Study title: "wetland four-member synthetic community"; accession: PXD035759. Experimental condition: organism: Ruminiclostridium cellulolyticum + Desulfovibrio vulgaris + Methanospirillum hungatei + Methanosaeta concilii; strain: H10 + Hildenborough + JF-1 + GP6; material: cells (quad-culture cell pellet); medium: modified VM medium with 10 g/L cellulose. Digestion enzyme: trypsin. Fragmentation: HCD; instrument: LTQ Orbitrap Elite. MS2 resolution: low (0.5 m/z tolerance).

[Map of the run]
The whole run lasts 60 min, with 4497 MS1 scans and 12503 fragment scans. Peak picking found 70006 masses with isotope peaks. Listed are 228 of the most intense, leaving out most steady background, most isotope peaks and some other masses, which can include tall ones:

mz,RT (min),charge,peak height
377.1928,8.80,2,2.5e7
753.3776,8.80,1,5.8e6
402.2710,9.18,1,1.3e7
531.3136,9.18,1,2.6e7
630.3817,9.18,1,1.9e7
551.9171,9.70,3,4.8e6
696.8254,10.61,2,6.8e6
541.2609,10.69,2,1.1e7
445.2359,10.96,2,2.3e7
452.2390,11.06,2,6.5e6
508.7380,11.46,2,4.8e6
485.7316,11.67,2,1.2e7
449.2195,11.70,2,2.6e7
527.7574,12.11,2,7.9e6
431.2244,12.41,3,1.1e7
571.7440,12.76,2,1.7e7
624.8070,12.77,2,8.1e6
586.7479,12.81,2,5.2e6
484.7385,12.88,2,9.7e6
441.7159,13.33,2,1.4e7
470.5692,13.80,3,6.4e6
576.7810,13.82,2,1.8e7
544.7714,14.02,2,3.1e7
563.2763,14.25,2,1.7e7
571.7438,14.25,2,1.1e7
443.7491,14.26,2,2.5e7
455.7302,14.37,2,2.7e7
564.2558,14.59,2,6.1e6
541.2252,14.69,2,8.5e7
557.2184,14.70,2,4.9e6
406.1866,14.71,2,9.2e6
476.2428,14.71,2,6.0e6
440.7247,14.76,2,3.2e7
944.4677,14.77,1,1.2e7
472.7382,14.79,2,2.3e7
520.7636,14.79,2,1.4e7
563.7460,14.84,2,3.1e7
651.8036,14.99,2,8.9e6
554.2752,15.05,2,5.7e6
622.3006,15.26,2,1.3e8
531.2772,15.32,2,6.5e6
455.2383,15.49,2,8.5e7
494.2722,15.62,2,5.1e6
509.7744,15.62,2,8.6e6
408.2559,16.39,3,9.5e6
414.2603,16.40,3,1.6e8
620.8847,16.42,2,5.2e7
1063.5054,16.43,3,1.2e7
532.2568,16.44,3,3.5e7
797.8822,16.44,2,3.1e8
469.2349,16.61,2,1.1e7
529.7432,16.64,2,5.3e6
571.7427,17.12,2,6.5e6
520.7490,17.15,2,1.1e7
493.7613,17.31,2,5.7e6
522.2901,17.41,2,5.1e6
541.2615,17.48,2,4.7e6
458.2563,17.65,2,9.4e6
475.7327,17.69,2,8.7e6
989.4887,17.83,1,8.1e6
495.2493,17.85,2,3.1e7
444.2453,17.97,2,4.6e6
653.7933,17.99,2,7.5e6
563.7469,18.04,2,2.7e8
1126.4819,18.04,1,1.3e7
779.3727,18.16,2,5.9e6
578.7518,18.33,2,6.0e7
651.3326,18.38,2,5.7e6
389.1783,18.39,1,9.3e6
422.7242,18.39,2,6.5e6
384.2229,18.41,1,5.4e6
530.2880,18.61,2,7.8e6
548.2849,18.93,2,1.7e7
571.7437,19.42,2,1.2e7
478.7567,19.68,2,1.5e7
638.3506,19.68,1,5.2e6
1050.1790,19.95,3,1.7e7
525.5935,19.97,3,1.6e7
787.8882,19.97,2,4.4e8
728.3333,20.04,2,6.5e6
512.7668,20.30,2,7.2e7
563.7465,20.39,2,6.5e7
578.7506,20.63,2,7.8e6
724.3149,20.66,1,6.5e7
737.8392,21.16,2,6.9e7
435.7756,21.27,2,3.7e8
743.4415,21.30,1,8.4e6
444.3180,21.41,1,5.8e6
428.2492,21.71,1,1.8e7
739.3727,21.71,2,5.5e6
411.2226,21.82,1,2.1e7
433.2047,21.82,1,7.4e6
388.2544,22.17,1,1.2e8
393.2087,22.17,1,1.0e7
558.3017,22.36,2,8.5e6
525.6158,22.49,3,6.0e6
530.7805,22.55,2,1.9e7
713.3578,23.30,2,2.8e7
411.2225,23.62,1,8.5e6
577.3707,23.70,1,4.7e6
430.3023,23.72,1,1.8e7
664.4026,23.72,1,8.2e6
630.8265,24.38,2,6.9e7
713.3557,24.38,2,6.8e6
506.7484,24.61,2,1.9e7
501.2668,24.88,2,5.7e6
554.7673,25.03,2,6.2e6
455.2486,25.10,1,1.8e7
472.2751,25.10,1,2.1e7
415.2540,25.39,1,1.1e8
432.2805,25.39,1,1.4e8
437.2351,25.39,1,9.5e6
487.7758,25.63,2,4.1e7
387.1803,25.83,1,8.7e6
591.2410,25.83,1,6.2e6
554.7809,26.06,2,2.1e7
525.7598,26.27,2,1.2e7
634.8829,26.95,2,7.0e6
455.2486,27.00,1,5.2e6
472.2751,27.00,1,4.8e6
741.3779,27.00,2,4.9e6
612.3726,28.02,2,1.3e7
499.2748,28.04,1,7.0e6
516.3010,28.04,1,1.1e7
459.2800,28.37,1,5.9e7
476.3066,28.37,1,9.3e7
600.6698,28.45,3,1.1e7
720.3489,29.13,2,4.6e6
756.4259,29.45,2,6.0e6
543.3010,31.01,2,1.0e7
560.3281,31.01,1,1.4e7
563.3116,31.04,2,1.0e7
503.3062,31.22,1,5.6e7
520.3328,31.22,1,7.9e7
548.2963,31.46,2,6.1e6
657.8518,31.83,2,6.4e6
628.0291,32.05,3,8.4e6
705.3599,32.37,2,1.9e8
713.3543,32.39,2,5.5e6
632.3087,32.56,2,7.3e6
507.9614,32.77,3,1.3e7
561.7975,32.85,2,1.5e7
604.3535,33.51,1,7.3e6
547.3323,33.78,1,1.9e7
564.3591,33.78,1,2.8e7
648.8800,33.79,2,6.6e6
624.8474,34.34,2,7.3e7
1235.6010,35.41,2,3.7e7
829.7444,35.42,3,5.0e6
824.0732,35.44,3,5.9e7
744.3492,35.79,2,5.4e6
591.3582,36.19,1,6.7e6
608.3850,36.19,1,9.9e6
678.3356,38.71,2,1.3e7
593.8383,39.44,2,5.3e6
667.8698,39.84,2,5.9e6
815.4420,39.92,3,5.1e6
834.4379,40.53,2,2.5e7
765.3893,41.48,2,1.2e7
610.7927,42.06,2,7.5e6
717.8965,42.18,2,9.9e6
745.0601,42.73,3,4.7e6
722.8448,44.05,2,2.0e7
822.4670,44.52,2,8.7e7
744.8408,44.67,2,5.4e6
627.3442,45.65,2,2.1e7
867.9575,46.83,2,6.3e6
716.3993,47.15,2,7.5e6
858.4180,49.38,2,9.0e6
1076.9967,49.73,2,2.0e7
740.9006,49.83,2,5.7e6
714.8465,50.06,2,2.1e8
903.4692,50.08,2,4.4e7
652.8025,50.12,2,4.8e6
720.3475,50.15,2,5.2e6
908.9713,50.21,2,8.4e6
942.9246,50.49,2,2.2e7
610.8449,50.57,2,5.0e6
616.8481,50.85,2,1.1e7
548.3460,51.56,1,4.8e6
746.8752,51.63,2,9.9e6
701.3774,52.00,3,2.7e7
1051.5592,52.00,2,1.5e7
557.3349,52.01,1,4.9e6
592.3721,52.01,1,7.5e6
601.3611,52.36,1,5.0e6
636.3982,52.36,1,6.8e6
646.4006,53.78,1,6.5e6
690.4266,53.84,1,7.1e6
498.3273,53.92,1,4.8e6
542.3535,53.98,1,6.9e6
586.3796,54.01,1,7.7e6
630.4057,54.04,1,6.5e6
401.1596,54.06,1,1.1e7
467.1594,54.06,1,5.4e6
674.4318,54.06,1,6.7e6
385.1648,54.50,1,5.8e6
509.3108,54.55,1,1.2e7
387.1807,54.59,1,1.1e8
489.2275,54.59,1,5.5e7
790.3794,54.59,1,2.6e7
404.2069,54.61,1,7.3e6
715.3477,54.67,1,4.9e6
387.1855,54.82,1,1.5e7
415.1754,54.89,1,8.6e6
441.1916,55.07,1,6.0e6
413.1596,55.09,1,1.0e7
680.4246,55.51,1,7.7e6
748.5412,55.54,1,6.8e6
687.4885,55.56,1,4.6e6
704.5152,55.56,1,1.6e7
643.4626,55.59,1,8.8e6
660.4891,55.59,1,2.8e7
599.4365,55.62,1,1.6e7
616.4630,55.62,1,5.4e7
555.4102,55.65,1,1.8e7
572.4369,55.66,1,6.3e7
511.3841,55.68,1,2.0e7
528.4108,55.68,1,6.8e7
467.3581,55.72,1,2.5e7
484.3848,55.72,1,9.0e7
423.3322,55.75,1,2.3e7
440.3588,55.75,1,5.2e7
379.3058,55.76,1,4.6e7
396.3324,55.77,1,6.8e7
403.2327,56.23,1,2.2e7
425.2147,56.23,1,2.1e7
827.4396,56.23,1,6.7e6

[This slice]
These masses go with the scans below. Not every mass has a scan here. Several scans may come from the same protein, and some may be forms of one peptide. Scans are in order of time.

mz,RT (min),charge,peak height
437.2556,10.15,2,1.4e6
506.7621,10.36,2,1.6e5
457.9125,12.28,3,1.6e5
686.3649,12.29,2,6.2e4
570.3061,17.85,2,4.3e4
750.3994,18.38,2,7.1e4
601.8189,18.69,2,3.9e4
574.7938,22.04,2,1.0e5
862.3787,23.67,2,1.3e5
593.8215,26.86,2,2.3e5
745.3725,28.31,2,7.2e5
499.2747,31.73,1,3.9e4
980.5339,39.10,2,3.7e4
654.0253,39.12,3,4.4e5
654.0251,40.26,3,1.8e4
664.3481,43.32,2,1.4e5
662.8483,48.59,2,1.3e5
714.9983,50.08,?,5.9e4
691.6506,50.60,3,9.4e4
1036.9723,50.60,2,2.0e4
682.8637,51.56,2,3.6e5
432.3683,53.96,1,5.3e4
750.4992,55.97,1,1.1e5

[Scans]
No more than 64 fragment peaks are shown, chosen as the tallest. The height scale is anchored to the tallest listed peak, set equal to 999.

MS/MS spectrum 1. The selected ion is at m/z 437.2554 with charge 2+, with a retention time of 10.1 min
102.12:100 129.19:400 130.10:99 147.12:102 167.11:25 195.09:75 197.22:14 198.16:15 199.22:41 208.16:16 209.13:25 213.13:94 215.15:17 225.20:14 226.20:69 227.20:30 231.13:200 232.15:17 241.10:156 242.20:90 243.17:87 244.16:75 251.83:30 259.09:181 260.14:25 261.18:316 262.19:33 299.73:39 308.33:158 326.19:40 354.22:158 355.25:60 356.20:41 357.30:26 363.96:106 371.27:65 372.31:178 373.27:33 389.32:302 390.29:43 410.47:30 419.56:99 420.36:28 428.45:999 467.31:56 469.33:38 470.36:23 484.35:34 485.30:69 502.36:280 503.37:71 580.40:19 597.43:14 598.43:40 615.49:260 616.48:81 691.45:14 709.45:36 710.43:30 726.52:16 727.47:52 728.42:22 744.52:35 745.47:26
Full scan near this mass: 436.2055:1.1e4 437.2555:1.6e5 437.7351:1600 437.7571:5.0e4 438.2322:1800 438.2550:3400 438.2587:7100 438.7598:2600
Candidates:
#1 EELLKNK | near certain, 99%
From: Large ribosomal subunit protein uL22 (rplV, B8I7Y4)
Peaks accounted for:
- a(1), 102.12
- y(1)-H2O, 129.19
- y(1), 147.12
- a(2), 231.13
- b(2)-H2O, 241.10
- y(4)++, 251.83
- b(2), 259.09
- y(2), 261.18
- y(5)++, 308.33
- b(3)-H2O, 354.22
- y(3)-H2O, 371.27
- b(3) or y(3)-NH3, 372.31
- y(3), 389.32
- y(3) iso1, 390.29
- prec-H2O++, 428.45
- b(4)-H2O, 467.31
- y(4)-H2O, 484.35
- y(4), 502.36
- y(4) iso1, 503.37
- y(5)-NH3, 598.43
- y(5), 615.49
- y(5) iso1, 616.48
- b(6)-H2O, 709.45
- y(6)-H2O, 726.52
- y(6), 744.52

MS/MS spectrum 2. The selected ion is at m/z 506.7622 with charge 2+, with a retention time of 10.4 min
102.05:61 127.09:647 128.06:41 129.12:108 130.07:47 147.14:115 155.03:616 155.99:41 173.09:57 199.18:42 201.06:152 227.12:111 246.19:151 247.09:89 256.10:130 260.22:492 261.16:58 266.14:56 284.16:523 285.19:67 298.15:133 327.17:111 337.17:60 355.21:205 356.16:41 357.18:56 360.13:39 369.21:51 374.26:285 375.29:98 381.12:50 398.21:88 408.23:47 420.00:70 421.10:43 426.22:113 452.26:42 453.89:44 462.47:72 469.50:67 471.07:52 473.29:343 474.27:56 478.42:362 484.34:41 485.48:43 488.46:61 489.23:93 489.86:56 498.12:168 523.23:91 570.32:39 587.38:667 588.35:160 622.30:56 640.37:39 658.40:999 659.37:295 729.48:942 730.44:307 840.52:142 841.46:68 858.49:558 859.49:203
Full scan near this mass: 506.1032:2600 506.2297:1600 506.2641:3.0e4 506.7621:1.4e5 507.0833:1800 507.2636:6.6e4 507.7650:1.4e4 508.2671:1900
Candidates:
#1 GPQ(deam)AANVQRA | near certain, 99%
From: Cold-shock DNA-binding domain protein (Ccel_2901, B8I895)
Peaks accounted for:
- a(2), 127.09
- b(2), 155.03
- y(2), 246.19
- a(3), 256.10
- b(3)-H2O, 266.14
- b(3), 284.16
- a(4), 327.17
- b(4)-H2O, 337.17
- b(4), 355.21
- y(3)-NH3, 357.18
- y(3), 374.26
- y(3) iso1, 375.29
- a(5), 398.21
- b(5)-H2O, 408.23
- b(5), 426.22
- y(4), 473.29
- y(4) iso1, 474.27
- y(9)++, 478.42
- prec-H2O++, 498.12
- b(6)-NH3, 523.23
- y(5)-NH3, 570.32
- y(5), 587.38
- y(5) iso1, 588.35
- b(7)-NH3, 622.30
- y(6)-H2O, 640.37
- y(6), 658.40
- y(6) iso1, 659.37
- y(7), 729.48
- y(7) iso1, 730.44
- y(8), 858.49
- y(8) iso1, 859.49

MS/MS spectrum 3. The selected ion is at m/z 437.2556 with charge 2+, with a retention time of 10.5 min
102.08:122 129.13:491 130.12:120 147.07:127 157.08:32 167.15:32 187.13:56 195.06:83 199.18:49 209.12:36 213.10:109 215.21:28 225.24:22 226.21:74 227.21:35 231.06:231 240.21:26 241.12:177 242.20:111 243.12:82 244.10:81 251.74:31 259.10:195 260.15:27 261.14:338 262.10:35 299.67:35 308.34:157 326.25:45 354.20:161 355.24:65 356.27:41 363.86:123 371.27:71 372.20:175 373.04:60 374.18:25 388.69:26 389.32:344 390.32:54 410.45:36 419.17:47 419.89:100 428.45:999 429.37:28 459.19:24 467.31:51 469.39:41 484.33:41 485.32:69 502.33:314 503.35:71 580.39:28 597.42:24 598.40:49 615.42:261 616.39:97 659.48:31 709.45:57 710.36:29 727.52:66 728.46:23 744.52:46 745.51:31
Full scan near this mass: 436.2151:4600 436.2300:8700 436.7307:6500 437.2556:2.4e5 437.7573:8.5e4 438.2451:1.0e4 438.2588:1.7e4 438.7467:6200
The same precursor as scan 1 and at about the same time. Recurring here: that scan's b(2), y(1), y(2), y(3), y(4), y(5), y(5)++ and y(6).
Candidates:
#1 EELLKNK | near certain, 99%
From: Large ribosomal subunit protein uL22 (rplV, B8I7Y4)
Peaks accounted for:
- a(1), 102.08
- y(1)-H2O, 129.13
- y(1), 147.07
- a(2), 231.06
- b(2)-H2O, 241.12
- b(2), 259.10
- y(2), 261.14
- y(5)++, 308.34
- b(3)-H2O, 354.20
- y(6)-H2O++, 363.86
- y(3)-H2O, 371.27
- b(3), 372.20
- b(3) iso1, 373.04
- y(3), 389.32
- y(3) iso1, 390.32
- prec-H2O++, 428.45
- b(4)-H2O, 467.31
- y(4)-H2O, 484.33
- y(4), 502.33
- y(4) iso1, 503.35
- y(5)-H2O, 597.42
- y(5)-NH3, 598.40
- y(5), 615.42
- y(5) iso1, 616.39
- b(6)-H2O, 709.45
- y(6), 744.52

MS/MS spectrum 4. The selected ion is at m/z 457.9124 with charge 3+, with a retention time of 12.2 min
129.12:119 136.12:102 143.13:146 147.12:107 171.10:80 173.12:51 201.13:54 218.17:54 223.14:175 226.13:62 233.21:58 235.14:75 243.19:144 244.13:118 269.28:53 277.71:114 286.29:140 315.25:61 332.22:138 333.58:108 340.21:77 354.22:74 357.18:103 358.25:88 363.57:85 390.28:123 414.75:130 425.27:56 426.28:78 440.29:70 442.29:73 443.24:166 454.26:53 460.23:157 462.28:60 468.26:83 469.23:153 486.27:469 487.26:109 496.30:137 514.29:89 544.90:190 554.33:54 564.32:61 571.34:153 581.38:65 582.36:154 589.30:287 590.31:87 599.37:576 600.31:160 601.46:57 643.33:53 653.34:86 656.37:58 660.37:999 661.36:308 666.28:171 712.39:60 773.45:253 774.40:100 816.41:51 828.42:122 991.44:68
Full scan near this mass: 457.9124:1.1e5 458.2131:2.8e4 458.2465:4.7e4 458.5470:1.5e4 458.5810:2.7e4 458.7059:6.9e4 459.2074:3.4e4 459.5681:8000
Candidates:
#1 NKDQILAEQNAK | near certain, 99%
From: Large ribosomal subunit protein uL22 (rplV, B8I7Y4)
Peaks accounted for:
- y(1)-H2O, 129.12
- y(1), 147.12
- y(2)-NH3, 201.13
- y(2), 218.17
- b(2)-NH3, 226.13
- b(2), 243.19
- y(3)-NH3, 315.25
- y(3), 332.22
- b(3)-H2O, 340.21
- b(6)++, 357.18
- y(4)-H2O, 442.29
- y(4)-NH3, 443.24
- y(4), 460.23
- b(4)-H2O, 468.26
- b(4)-NH3, 469.23
- b(4), 486.27
- b(4) iso1, 487.26
- y(5)-H2O or a(5), 571.34
- b(5)-H2O, 581.38
- b(5)-NH3, 582.36
- y(5), 589.30
- y(5) iso1, 590.31
- b(5), 599.37
- b(5) iso1, 600.31
- y(6)-NH3, 643.33
- y(6), 660.37
- y(6) iso1, 661.36
- b(6), 712.39
- y(7), 773.45
- y(7) iso1, 774.40

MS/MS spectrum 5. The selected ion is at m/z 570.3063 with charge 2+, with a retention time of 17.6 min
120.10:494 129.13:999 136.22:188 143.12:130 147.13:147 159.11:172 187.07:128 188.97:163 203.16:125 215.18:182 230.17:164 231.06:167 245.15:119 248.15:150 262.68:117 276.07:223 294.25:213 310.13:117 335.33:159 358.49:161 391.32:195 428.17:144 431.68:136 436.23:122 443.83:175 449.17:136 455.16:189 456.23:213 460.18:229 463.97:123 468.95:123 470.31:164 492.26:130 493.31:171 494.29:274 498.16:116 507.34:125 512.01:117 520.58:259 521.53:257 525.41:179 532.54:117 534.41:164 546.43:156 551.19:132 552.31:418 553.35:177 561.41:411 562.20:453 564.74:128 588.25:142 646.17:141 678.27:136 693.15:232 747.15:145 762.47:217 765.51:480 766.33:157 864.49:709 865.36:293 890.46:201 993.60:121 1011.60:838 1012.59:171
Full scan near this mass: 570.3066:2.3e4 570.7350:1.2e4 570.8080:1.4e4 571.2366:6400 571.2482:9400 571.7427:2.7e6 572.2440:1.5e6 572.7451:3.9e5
Candidates:
#1 KFVSSAANSTK | near certain, 99%
From: NLP/P60 protein (Ccel_1956, B8I3G1)
Peaks accounted for:
- imm(F), 120.10
- y(1)-H2O, 129.13
- y(1), 147.13
- y(2)-H2O, 230.17
- y(2) or a(2), 248.15
- b(2), 276.07
- y(3), 335.33
- y(4), 449.17
- prec-H2O++, 561.41
- prec-NH3++, 562.20
- y(7), 678.27
- y(8), 765.51
- y(8) iso1, 766.33
- y(9), 864.49
- y(9) iso1, 865.36
- b(10), 993.60
- y(10), 1011.60
- y(10) iso1, 1012.59

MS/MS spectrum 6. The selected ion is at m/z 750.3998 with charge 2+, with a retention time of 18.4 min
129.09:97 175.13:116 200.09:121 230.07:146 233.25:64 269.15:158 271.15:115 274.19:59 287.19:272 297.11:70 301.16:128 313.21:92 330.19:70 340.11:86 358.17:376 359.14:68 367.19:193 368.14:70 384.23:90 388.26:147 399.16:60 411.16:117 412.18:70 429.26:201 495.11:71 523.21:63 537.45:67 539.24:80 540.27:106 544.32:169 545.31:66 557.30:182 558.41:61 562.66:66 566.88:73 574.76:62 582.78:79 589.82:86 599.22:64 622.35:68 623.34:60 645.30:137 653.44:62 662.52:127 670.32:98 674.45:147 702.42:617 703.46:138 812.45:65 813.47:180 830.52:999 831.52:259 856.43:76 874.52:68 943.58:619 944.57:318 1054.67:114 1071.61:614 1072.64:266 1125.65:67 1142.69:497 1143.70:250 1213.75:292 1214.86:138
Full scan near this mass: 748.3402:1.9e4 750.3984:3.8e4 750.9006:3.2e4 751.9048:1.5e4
Candidates:
#1 ASQAAQIQGTGVNVR | near certain, 99%
From: NLP/P60 protein (Ccel_1956, B8I3G1)
Peaks accounted for:
- y(1), 175.13
- b(3)-H2O, 269.15
- y(2), 274.19
- b(3), 287.19
- a(4), 330.19
- b(4)-H2O, 340.11
- b(4), 358.17
- b(4) iso1, 359.14
- y(3), 388.26
- b(5)-H2O, 411.16
- b(5), 429.26
- b(6)-H2O, 539.24
- b(6)-NH3, 540.27
- y(5), 544.32
- y(5) iso1, 545.31
- b(6), 557.30
- b(6) iso1, 558.41
- y(6), 645.30
- b(7)-NH3, 653.44
- y(13)-H2O++, 662.52
- b(7), 670.32
- y(7), 702.42
- y(7) iso1, 703.46
- y(8)-H2O, 812.45
- y(8)-NH3, 813.47
- y(8), 830.52
- y(8) iso1, 831.52
- y(9), 943.58
- y(9) iso1, 944.57
- y(10)-NH3, 1054.67
- y(10), 1071.61
- y(10) iso1, 1072.64
- y(11)-NH3, 1125.65
- y(11), 1142.69
- y(11) iso1, 1143.70
- y(12), 1213.75
- y(12) iso1, 1214.86

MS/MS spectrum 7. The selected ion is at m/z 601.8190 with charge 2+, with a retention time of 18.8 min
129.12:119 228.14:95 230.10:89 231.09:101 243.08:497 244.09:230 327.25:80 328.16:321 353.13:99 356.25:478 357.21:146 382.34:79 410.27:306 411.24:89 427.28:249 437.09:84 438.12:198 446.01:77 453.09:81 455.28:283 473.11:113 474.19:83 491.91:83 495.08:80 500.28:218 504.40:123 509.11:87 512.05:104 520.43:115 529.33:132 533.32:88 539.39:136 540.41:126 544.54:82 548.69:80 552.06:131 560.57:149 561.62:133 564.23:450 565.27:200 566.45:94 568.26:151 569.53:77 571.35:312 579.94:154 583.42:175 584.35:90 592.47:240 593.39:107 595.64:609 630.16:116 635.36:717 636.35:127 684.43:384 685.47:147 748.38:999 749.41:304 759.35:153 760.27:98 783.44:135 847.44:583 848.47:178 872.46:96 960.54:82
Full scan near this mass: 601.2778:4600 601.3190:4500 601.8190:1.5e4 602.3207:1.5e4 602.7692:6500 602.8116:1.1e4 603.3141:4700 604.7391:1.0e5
Candidates:
#1 GANLVIAGGM(ox)GAR | near certain, 99%
From: Iron-sulfur cluster carrier protein (DVU_2109, Q72A88, Nitratidesulfovibrio vulgaris)
Peaks accounted for:
- b(2), 129.12
- y(2)-H2O, 228.14
- b(3), 243.08
- a(4), 328.16
- b(4), 356.25
- b(4) iso1, 357.21
- a(5), 427.28
- b(5), 455.28
- y(6), 564.23
- y(6) iso1, 565.27
- b(6), 568.26
- y(7), 635.36
- y(7) iso1, 636.35
- y(8), 748.38
- y(8) iso1, 749.41
- y(9), 847.44
- y(9) iso1, 848.47
- a(10), 872.46
- y(10), 960.54

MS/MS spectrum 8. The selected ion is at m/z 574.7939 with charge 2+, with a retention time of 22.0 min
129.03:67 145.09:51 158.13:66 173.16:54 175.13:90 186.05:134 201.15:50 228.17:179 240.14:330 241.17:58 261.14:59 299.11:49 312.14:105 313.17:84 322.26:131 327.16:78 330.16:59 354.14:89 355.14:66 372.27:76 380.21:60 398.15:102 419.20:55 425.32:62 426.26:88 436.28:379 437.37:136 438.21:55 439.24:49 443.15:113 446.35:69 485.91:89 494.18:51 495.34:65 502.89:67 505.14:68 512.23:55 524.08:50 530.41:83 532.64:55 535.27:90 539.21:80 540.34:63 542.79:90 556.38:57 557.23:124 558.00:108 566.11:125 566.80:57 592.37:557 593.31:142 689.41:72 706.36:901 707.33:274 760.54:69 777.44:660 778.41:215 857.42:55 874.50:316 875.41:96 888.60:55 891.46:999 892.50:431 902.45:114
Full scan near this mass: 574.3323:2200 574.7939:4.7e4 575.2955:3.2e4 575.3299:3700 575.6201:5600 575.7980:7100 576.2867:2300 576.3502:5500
Candidates:
#1 GSINANGVNFR | near certain, 99%
From: NLP/P60 protein (Ccel_1956, B8I3G1)
Peaks accounted for:
- b(2), 145.09
- y(1)-NH3, 158.13
- y(1), 175.13
- b(3)-H2O, 240.14
- y(2), 322.26
- b(4)-H2O, 354.14
- b(4), 372.27
- y(3)-NH3, 419.20
- b(5)-H2O, 425.32
- b(5)-NH3, 426.26
- y(3), 436.28
- y(3) iso1, 437.37
- b(5), 443.15
- y(8)++, 446.35
- y(9)++, 502.89
- y(4), 535.27
- b(6)-H2O, 539.21
- b(6), 557.23
- prec-H2O++, 566.11
- y(5), 592.37
- y(5) iso1, 593.31
- y(6)-NH3, 689.41
- y(6), 706.36
- y(6) iso1, 707.33
- y(7), 777.44
- y(7) iso1, 778.41
- y(8), 891.46
- y(8) iso1, 892.50

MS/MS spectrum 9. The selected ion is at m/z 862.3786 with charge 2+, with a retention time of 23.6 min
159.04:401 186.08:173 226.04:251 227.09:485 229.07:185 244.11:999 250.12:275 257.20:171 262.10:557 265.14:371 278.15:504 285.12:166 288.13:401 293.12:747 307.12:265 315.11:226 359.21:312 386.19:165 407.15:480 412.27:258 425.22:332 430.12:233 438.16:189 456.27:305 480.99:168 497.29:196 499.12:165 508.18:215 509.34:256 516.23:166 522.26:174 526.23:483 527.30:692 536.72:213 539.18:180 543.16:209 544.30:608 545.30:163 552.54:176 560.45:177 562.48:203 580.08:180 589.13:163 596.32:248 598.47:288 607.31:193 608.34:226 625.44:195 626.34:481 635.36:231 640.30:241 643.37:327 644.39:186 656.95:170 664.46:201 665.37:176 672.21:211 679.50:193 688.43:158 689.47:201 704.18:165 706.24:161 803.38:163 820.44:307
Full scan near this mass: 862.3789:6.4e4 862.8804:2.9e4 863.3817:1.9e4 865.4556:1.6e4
Candidates:
#1 SAEANAVNNNSLNYEN | near certain, 99%
From: Large ribosomal subunit protein uL22 (rplV, B8I7Y4)
Peaks accounted for:
- b(2), 159.04
- y(2), 262.10
- b(3), 288.13
- b(4), 359.21
- y(3), 425.22
- b(5)-NH3, 456.27
- a(6), 516.23
- y(4)-NH3, 522.26
- b(6)-H2O, 526.23
- b(6)-NH3, 527.30
- y(4), 539.18
- b(6), 544.30
- b(6) iso1, 545.30
- b(7)-NH3, 626.34
- y(5)-NH3, 635.36
- b(7), 643.37

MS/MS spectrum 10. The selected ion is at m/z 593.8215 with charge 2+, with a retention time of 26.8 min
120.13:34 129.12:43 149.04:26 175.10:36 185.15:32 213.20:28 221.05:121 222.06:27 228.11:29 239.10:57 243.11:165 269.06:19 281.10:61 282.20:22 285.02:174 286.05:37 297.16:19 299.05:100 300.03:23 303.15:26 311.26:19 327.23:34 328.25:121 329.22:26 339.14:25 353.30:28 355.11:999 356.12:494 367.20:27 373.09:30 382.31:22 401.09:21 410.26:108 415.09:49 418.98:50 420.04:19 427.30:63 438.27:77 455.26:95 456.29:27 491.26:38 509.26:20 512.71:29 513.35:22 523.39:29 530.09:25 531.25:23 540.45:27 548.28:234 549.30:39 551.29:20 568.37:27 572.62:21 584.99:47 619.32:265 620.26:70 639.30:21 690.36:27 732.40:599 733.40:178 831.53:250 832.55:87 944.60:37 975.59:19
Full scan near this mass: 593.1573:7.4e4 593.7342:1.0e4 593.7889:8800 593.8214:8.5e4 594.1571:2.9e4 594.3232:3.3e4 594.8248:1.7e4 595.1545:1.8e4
Against scan 7, the neutral mass is about 15.99 Da lighter. Recurring here: that scan's b(2), b(3), b(5) and b(6). Shifted by that mass: that scan's y(6) to 548.28, y(7) to 619.32, y(8) to 732.40, y(9) to 831.53, y(10) to 944.60.
Candidates:
#1 GANLVIAGGMGAR | near certain, 99%
From: Iron-sulfur cluster carrier protein (DVU_2109, Q72A88, Nitratidesulfovibrio vulgaris)
Peaks accounted for:
- b(2), 129.12
- y(1), 175.10
- y(2)-H2O, 228.11
- b(3), 243.11
- y(3), 303.15
- a(4), 328.25
- b(4)-NH3, 339.14
- a(5), 427.30
- b(5)-NH3, 438.27
- b(5), 455.26
- b(5) iso1, 456.29
- y(5), 491.26
- y(6), 548.28
- y(6) iso1, 549.30
- b(6)-NH3, 551.29
- b(6), 568.37
- y(7), 619.32
- y(7) iso1, 620.26
- b(7), 639.30
- y(8), 732.40
- y(8) iso1, 733.40
- y(9), 831.53
- y(9) iso1, 832.55
- y(10), 944.60

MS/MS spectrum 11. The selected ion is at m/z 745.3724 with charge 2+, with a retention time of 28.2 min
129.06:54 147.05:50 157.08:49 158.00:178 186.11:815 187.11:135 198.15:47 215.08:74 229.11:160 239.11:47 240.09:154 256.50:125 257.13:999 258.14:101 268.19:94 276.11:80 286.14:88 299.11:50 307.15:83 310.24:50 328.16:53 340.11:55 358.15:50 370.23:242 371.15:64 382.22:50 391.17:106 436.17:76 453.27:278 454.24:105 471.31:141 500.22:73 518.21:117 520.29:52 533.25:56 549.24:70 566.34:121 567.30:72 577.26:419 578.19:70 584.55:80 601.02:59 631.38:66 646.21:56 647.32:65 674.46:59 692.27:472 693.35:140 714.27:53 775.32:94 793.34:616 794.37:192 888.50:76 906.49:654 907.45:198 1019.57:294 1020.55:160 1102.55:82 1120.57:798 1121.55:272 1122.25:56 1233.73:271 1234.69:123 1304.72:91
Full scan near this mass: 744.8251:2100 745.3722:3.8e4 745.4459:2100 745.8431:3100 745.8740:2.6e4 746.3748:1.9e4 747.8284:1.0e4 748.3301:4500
Candidates:
#1 NAAITIITDGEDEK | near certain, 99%
From: Phosphocarrier, HPr family (Ccel_0806, B8I8F1)
Peaks accounted for:
- y(1)-H2O, 129.06
- y(1), 147.05
- a(2), 158.00
- b(2), 186.11
- a(3), 229.11
- b(3)-H2O, 239.11
- b(3)-NH3, 240.09
- b(3), 257.13
- y(2), 276.11
- b(4), 370.23
- b(4) iso1, 371.15
- y(3), 391.17
- b(5)-H2O, 453.27
- b(5), 471.31
- y(4), 520.29
- b(6)-H2O, 566.34
- y(5), 577.26
- y(5) iso1, 578.19
- b(6), 584.55
- y(6), 692.27
- y(6) iso1, 693.35
- y(7)-H2O, 775.32
- y(7), 793.34
- y(7) iso1, 794.37
- y(8)-H2O, 888.50
- y(8), 906.49
- y(8) iso1, 907.45
- y(9), 1019.57
- y(9) iso1, 1020.55
- y(10)-H2O, 1102.55
- y(10), 1120.57
- y(10) iso1, 1121.55
- y(11), 1233.73
- y(11) iso1, 1234.69
- y(12), 1304.72

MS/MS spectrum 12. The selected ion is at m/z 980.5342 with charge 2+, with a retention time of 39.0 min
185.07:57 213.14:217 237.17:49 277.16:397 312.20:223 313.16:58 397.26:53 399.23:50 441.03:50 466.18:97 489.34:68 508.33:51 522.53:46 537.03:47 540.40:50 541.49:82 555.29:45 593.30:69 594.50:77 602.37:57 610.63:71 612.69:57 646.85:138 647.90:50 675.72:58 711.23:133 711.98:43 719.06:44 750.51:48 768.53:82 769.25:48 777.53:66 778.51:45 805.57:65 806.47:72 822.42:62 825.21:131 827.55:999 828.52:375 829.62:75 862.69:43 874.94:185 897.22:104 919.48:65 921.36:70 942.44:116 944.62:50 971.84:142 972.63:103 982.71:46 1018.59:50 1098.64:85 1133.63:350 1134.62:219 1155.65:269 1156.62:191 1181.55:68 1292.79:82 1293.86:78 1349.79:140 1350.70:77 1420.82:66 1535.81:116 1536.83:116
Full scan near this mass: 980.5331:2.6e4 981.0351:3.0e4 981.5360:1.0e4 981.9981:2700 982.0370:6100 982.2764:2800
Candidates:
#1 LVVIDAGHGGVDPGALGGSIR | near certain, 99%
From: Cell wall hydrolase/autolysin (Ccel_1350, B8I1A6)
Peaks accounted for:
- a(2), 185.07
- b(2), 213.14
- b(3), 312.20
- a(4), 397.26
- y(5), 489.34
- b(5), 540.40
- b(6)-H2O, 593.30
- y(6), 602.37
- y(14)++, 646.85
- y(16)++, 711.23
- y(17)++, 768.53
- a(8), 777.53
- b(8), 805.57
- y(18)++, 825.21
- y(9), 827.55
- y(9) iso1, 828.52
- y(19)++, 874.94
- b(10), 919.48
- y(10), 942.44
- prec-H2O++, 971.84
- b(11), 1018.59
- y(12), 1098.64
- b(12), 1133.63
- b(12) iso1, 1134.62
- y(13), 1155.65
- y(13) iso1, 1156.62
- y(14), 1292.79
- y(14) iso1, 1293.86
- y(15), 1349.79
- y(15) iso1, 1350.70
- y(16), 1420.82
- y(17), 1535.81
- y(17) iso1, 1536.83

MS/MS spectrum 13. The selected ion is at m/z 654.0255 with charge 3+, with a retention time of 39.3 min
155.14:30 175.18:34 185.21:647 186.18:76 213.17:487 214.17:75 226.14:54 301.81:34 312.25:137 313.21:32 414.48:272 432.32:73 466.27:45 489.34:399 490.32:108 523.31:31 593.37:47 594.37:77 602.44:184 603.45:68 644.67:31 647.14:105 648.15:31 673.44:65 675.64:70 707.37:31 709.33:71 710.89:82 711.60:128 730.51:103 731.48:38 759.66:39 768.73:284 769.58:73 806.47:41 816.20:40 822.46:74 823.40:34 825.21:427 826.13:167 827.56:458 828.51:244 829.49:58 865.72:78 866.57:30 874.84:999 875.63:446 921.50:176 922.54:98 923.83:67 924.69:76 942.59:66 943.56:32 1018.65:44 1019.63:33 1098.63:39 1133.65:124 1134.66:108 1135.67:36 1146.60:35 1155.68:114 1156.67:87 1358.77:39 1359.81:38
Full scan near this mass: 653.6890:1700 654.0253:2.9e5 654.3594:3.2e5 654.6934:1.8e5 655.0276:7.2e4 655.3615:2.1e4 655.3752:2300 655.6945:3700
The same neutral mass as scan 12, at another charge and at about the same time. Recurring here: scan 12's y(10), y(12), y(13), y(14)++, y(16)++, y(17)++, y(18)++ and y(19)++.
Candidates:
#1 LVVIDAGHGGVDPGALGGSIR | near certain, 99%
From: Cell wall hydrolase/autolysin (Ccel_1350, B8I1A6)
Peaks accounted for:
- y(1), 175.18
- a(2), 185.21
- b(2), 213.17
- y(6)++, 301.81
- b(3), 312.25
- y(9)++, 414.48
- y(4), 432.32
- y(5), 489.34
- y(5) iso1, 490.32
- b(6)-H2O, 593.37
- y(6), 602.44
- y(6) iso1, 603.45
- y(14)++, 647.14
- y(7), 673.44
- y(15)++, 675.64
- y(16)++, 710.89
- y(8), 730.51
- y(8) iso1, 731.48
- y(17)++, 768.73
- y(18)++, 825.21
- y(9), 827.56
- y(9) iso1, 828.51
- y(19)++, 874.84
- y(10), 942.59
- y(10) iso1, 943.56
- b(11), 1018.65
- b(11) iso1, 1019.63
- y(12), 1098.63
- b(12), 1133.65
- b(12) iso1, 1134.66
- y(13), 1155.68
- y(13) iso1, 1156.67
- b(15), 1358.77
- b(15) iso1, 1359.81

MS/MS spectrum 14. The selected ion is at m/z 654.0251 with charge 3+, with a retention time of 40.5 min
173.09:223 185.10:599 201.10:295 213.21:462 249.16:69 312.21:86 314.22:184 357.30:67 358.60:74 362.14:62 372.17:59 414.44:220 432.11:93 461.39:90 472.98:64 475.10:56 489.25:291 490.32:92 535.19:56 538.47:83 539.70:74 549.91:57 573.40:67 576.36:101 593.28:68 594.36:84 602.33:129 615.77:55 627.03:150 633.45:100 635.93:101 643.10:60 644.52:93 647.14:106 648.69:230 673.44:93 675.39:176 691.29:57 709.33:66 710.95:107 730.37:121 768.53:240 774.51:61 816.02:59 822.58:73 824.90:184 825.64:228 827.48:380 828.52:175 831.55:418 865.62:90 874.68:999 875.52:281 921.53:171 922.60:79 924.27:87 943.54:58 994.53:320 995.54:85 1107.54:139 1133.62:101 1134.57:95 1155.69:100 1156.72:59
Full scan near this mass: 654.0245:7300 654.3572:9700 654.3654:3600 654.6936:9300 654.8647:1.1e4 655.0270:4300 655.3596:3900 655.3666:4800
The same neutral mass as scan 12, at another charge. The peaks in common include scan 12's y(6), y(9), y(13), y(14)++, y(16)++, y(17)++, y(18)++ and y(19)++.
Candidates:
#1 LVVIDAGHGGVDPGALGGSIR | near certain, 99%
From: Cell wall hydrolase/autolysin (Ccel_1350, B8I1A6)
Peaks accounted for:
- a(2), 185.10
- b(2), 213.21
- b(3), 312.21
- y(3)-H2O, 357.30
- y(9)++, 414.44
- y(4) or b(9)++, 432.11
- y(5), 489.25
- y(5) iso1, 490.32
- y(12)++, 549.91
- b(6)-H2O, 593.28
- y(6), 602.33
- b(13)++, 615.77
- b(14)++, 644.52
- y(14)++, 647.14
- y(7), 673.44
- y(15)++, 675.39
- y(16)++, 710.95
- y(8), 730.37
- y(17)++, 768.53
- y(18)-H2O++, 816.02
- y(18)++, 824.90
- y(9), 827.48
- y(9) iso1, 828.52
- y(19)-H2O++, 865.62
- y(19)++, 874.68
- y(20)++, 924.27
- b(12), 1133.62
- y(13), 1155.69
- y(13) iso1, 1156.72

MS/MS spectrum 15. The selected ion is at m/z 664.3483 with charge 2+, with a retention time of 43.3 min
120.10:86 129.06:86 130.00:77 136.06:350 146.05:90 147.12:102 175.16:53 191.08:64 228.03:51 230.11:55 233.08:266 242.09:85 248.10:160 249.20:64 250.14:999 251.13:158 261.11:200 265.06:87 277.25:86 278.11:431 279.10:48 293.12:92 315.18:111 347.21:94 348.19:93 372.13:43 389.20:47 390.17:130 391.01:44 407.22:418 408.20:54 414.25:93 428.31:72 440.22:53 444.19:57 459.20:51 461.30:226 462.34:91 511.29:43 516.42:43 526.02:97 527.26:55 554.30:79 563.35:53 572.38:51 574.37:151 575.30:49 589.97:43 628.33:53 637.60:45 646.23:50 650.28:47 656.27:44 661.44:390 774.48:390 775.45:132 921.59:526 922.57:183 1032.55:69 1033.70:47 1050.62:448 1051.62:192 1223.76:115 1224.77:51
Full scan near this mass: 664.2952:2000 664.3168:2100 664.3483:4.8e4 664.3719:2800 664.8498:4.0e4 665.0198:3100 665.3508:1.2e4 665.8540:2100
Candidates:
#1 NYEFLSLNVTK | near certain, 99%
From: Extracellular solute-binding protein family 5 (Ccel_0608, B8I765)
Peaks accounted for:
- imm(F), 120.10
- y(1)-H2O, 129.06
- imm(Y), 136.06
- y(1), 147.12
- y(2)-H2O, 230.11
- y(2), 248.10
- a(2), 250.14
- b(2)-NH3, 261.11
- b(2), 278.11
- y(3), 347.21
- b(3)-H2O, 389.20
- b(3)-NH3, 390.17
- b(3)-NH3 iso1, 391.01
- b(3), 407.22
- b(3) iso1, 408.20
- y(4)-NH3, 444.19
- y(4), 461.30
- y(4) iso1, 462.34
- y(9)++, 526.02
- b(4), 554.30
- y(5), 574.37
- y(5) iso1, 575.30
- b(5)-NH3, 650.28
- y(6), 661.44
- y(7), 774.48
- y(7) iso1, 775.45
- y(8), 921.59
- y(8) iso1, 922.57
- y(9)-H2O, 1032.55
- y(9)-H2O iso1, 1033.70
- y(9), 1050.62
- y(9) iso1, 1051.62

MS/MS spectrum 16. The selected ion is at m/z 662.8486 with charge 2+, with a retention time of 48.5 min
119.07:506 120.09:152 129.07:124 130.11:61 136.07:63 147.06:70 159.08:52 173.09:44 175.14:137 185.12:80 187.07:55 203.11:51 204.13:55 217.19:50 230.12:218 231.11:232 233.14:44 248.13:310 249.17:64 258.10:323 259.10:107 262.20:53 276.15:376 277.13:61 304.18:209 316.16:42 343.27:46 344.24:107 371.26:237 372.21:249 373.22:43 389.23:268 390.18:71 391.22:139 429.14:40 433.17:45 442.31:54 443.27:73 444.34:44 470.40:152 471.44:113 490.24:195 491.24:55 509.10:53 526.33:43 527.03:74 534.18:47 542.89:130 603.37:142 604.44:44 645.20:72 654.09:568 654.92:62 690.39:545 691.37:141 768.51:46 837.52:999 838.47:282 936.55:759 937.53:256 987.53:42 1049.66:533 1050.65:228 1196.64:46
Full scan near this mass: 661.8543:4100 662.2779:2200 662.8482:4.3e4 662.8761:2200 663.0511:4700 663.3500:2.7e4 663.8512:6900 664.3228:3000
Candidates:
#1 QFIVFSLGEER | near certain, 99%
From: CheW protein (Ccel_2026, B8I3M9)
Peaks accounted for:
- imm(F), 120.09
- y(1), 175.14
- a(2), 248.13
- b(2)-H2O, 258.10
- b(2), 276.15
- y(2), 304.18
- b(3)-H2O, 371.26
- b(3)-NH3, 372.21
- b(3)-NH3 iso1, 373.22
- b(3), 389.23
- b(3) iso1, 390.18
- y(3), 433.17
- b(4)-H2O, 470.40
- y(4), 490.24
- y(4) iso1, 491.24
- y(5), 603.37
- y(5) iso1, 604.44
- prec-H2O++, 654.09
- y(6), 690.39
- y(6) iso1, 691.37
- y(7), 837.52
- y(7) iso1, 838.47
- y(8), 936.55
- y(8) iso1, 937.53
- y(9), 1049.66
- y(9) iso1, 1050.65
- y(10), 1196.64

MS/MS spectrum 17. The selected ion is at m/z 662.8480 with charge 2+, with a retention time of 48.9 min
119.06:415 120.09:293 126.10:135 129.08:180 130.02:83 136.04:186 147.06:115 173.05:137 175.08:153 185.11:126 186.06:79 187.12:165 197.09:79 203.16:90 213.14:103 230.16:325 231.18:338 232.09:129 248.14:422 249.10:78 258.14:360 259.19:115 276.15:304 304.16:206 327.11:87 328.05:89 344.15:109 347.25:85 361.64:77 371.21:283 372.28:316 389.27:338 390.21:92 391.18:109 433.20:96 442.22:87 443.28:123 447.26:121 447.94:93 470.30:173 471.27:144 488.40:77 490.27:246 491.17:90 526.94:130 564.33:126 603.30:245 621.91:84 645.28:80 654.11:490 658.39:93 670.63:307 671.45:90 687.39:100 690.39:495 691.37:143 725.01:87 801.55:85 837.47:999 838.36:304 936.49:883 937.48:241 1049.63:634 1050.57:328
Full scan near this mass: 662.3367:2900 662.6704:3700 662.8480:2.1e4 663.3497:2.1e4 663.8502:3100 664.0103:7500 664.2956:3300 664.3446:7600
Same precursor as scan 16 and at about the same time. Recurring here: that scan's y(2), y(3), y(4), y(5), y(6), y(7), y(8) and y(9).
Candidates:
#1 QFIVFSLGEER | near certain, 99%
From: CheW protein (Ccel_2026, B8I3M9)
Peaks accounted for:
- imm(F), 120.09
- y(1), 175.08
- a(2), 248.14
- b(2)-H2O, 258.14
- b(2), 276.15
- y(2), 304.16
- b(3)-H2O, 371.21
- b(3)-NH3, 372.28
- b(3), 389.27
- b(3) iso1, 390.21
- y(3), 433.20
- b(4)-H2O, 470.30
- b(4), 488.40
- y(4), 490.27
- y(4) iso1, 491.17
- y(5), 603.30
- prec-H2O++, 654.11
- y(6), 690.39
- y(6) iso1, 691.37
- y(7), 837.47
- y(7) iso1, 838.36
- y(8), 936.49
- y(8) iso1, 937.48
- y(9), 1049.63
- y(9) iso1, 1050.57

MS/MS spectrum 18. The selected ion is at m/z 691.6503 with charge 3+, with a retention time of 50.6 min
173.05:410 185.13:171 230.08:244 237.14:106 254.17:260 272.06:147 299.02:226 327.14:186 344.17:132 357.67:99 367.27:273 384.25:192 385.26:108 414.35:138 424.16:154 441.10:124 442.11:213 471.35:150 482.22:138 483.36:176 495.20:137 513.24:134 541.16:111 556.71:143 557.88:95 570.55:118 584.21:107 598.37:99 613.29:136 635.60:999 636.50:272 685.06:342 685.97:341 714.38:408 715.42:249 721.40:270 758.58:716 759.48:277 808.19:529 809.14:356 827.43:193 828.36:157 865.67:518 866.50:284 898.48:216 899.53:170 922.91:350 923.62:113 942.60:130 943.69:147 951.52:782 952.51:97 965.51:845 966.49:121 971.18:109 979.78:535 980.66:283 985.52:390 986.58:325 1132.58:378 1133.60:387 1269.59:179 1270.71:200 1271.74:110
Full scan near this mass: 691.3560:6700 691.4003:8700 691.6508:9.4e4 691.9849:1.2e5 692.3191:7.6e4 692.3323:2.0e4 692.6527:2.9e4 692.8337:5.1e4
Candidates:
#1 DGGNDVFVHFSAITMDGYK | near certain, 99%
From: Cold-shock DNA-binding domain protein (Ccel_2901, B8I895)
Peaks accounted for:
- b(2), 173.05
- b(3), 230.08
- b(4)-NH3, 327.14
- b(4), 344.17
- y(6)++, 357.67
- y(3), 367.27
- y(7)++, 414.35
- y(11)+++, 424.16
- b(9)++, 471.35
- y(4), 482.22
- y(5), 613.29
- y(11)++, 635.60
- y(12)++, 685.06
- y(6), 714.38
- y(13)++, 758.58
- y(14)++, 808.19
- y(7), 827.43
- y(15)++, 865.67
- y(8), 898.48
- y(16)++, 922.91
- y(18)++, 979.78
- y(9), 985.52
- y(10), 1132.58
- y(11), 1269.59

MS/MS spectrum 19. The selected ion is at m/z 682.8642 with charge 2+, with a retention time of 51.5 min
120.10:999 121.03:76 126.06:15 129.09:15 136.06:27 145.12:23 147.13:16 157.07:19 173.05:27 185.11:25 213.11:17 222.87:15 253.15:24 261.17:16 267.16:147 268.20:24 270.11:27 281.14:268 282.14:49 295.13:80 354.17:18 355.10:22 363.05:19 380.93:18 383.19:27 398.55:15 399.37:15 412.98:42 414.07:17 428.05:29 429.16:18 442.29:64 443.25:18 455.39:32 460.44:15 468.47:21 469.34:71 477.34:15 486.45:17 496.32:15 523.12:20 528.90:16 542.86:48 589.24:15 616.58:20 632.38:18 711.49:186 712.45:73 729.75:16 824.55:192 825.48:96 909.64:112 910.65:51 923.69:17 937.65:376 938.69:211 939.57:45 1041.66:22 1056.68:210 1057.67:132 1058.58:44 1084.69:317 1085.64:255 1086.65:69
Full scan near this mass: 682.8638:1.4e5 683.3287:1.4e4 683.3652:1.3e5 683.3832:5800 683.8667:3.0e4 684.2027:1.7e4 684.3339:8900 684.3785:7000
Candidates:
#1 TALRPGDLLFFD | near certain, 99%
From: NLP/P60 protein (Ccel_1956, B8I3G1)
Peaks accounted for:
- imm(F), 120.10
- a(2), 145.12
- b(2), 173.05
- y(2), 281.14
- b(4), 442.29
- b(4) iso1, 443.25
- b(9)++, 469.34
- b(10)++, 542.86
- b(7), 711.49
- b(7) iso1, 712.45
- b(8), 824.55
- b(8) iso1, 825.48
- a(9), 909.64
- b(9), 937.65
- b(9) iso1, 938.69
- a(10), 1056.68
- b(10), 1084.69
- b(10) iso1, 1085.64

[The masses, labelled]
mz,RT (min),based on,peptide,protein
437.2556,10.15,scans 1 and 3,EELLKNK,rplV
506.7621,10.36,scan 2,GPQ(deam)AANVQRA,Cold-shock DNA-binding domain protein (B8I895)
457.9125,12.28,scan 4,NKDQILAEQNAK,rplV
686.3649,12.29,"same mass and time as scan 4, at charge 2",NKDQILAEQNAK,rplV
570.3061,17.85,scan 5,KFVSSAANSTK,NLP/P60 protein (B8I3G1)
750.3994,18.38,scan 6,ASQAAQIQGTGVNVR,NLP/P60 protein (B8I3G1)
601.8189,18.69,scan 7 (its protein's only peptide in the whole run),GANLVIAGGM(ox)GAR,Iron-sulfur cluster carrier protein (Q72A88) (rests on one peptide)
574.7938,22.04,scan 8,GSINANGVNFR,NLP/P60 protein (B8I3G1)
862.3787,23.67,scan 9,SAEANAVNNNSLNYEN,rplV
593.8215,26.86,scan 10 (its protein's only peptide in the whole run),GANLVIAGGMGAR,Iron-sulfur cluster carrier protein (Q72A88) (rests on one peptide)
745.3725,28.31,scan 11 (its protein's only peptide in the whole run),NAAITIITDGEDEK,"Phosphocarrier, HPr family (B8I8F1) (rests on one peptide)"
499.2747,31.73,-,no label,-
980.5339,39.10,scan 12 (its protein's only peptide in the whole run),LVVIDAGHGGVDPGALGGSIR,Cell wall hydrolase/autolysin (B8I1A6) (rests on one peptide)
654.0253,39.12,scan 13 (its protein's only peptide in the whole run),LVVIDAGHGGVDPGALGGSIR,Cell wall hydrolase/autolysin (B8I1A6) (rests on one peptide)
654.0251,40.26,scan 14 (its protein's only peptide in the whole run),LVVIDAGHGGVDPGALGGSIR,Cell wall hydrolase/autolysin (B8I1A6) (rests on one peptide)
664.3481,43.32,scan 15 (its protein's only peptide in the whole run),NYEFLSLNVTK,Extracellular solute-binding protein family 5 (B8I765) (rests on one peptide)
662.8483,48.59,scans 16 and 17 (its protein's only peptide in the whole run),QFIVFSLGEER,CheW protein (B8I3M9) (rests on one peptide)
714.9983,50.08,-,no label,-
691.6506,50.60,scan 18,DGGNDVFVHFSAITMDGYK,Cold-shock DNA-binding domain protein (B8I895)
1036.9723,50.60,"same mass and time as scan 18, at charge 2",DGGNDVFVHFSAITMDGYK,Cold-shock DNA-binding domain protein (B8I895)
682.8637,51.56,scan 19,TALRPGDLLFFD,NLP/P60 protein (B8I3G1)
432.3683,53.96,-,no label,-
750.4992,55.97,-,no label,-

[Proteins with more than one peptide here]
- Scans 1, 3, 4 and 9: 3 peptides of Large ribosomal subunit protein uL22 (rplV, B8I7Y4). These scans cover residues 9-25 and 100-115 of its 158 residues.
- Scans 2 and 18: 2 peptides of Cold-shock DNA-binding domain protein (Ccel_2901, B8I895). These scans cover residues 21-39 and 57-66 of its 66 residues.
- Scans 5, 6, 8 and 19: 4 peptides of NLP/P60 protein (Ccel_1956, B8I3G1). These scans cover residues 28-42, 93-103, 146-156 and 234-245 of its 296 residues.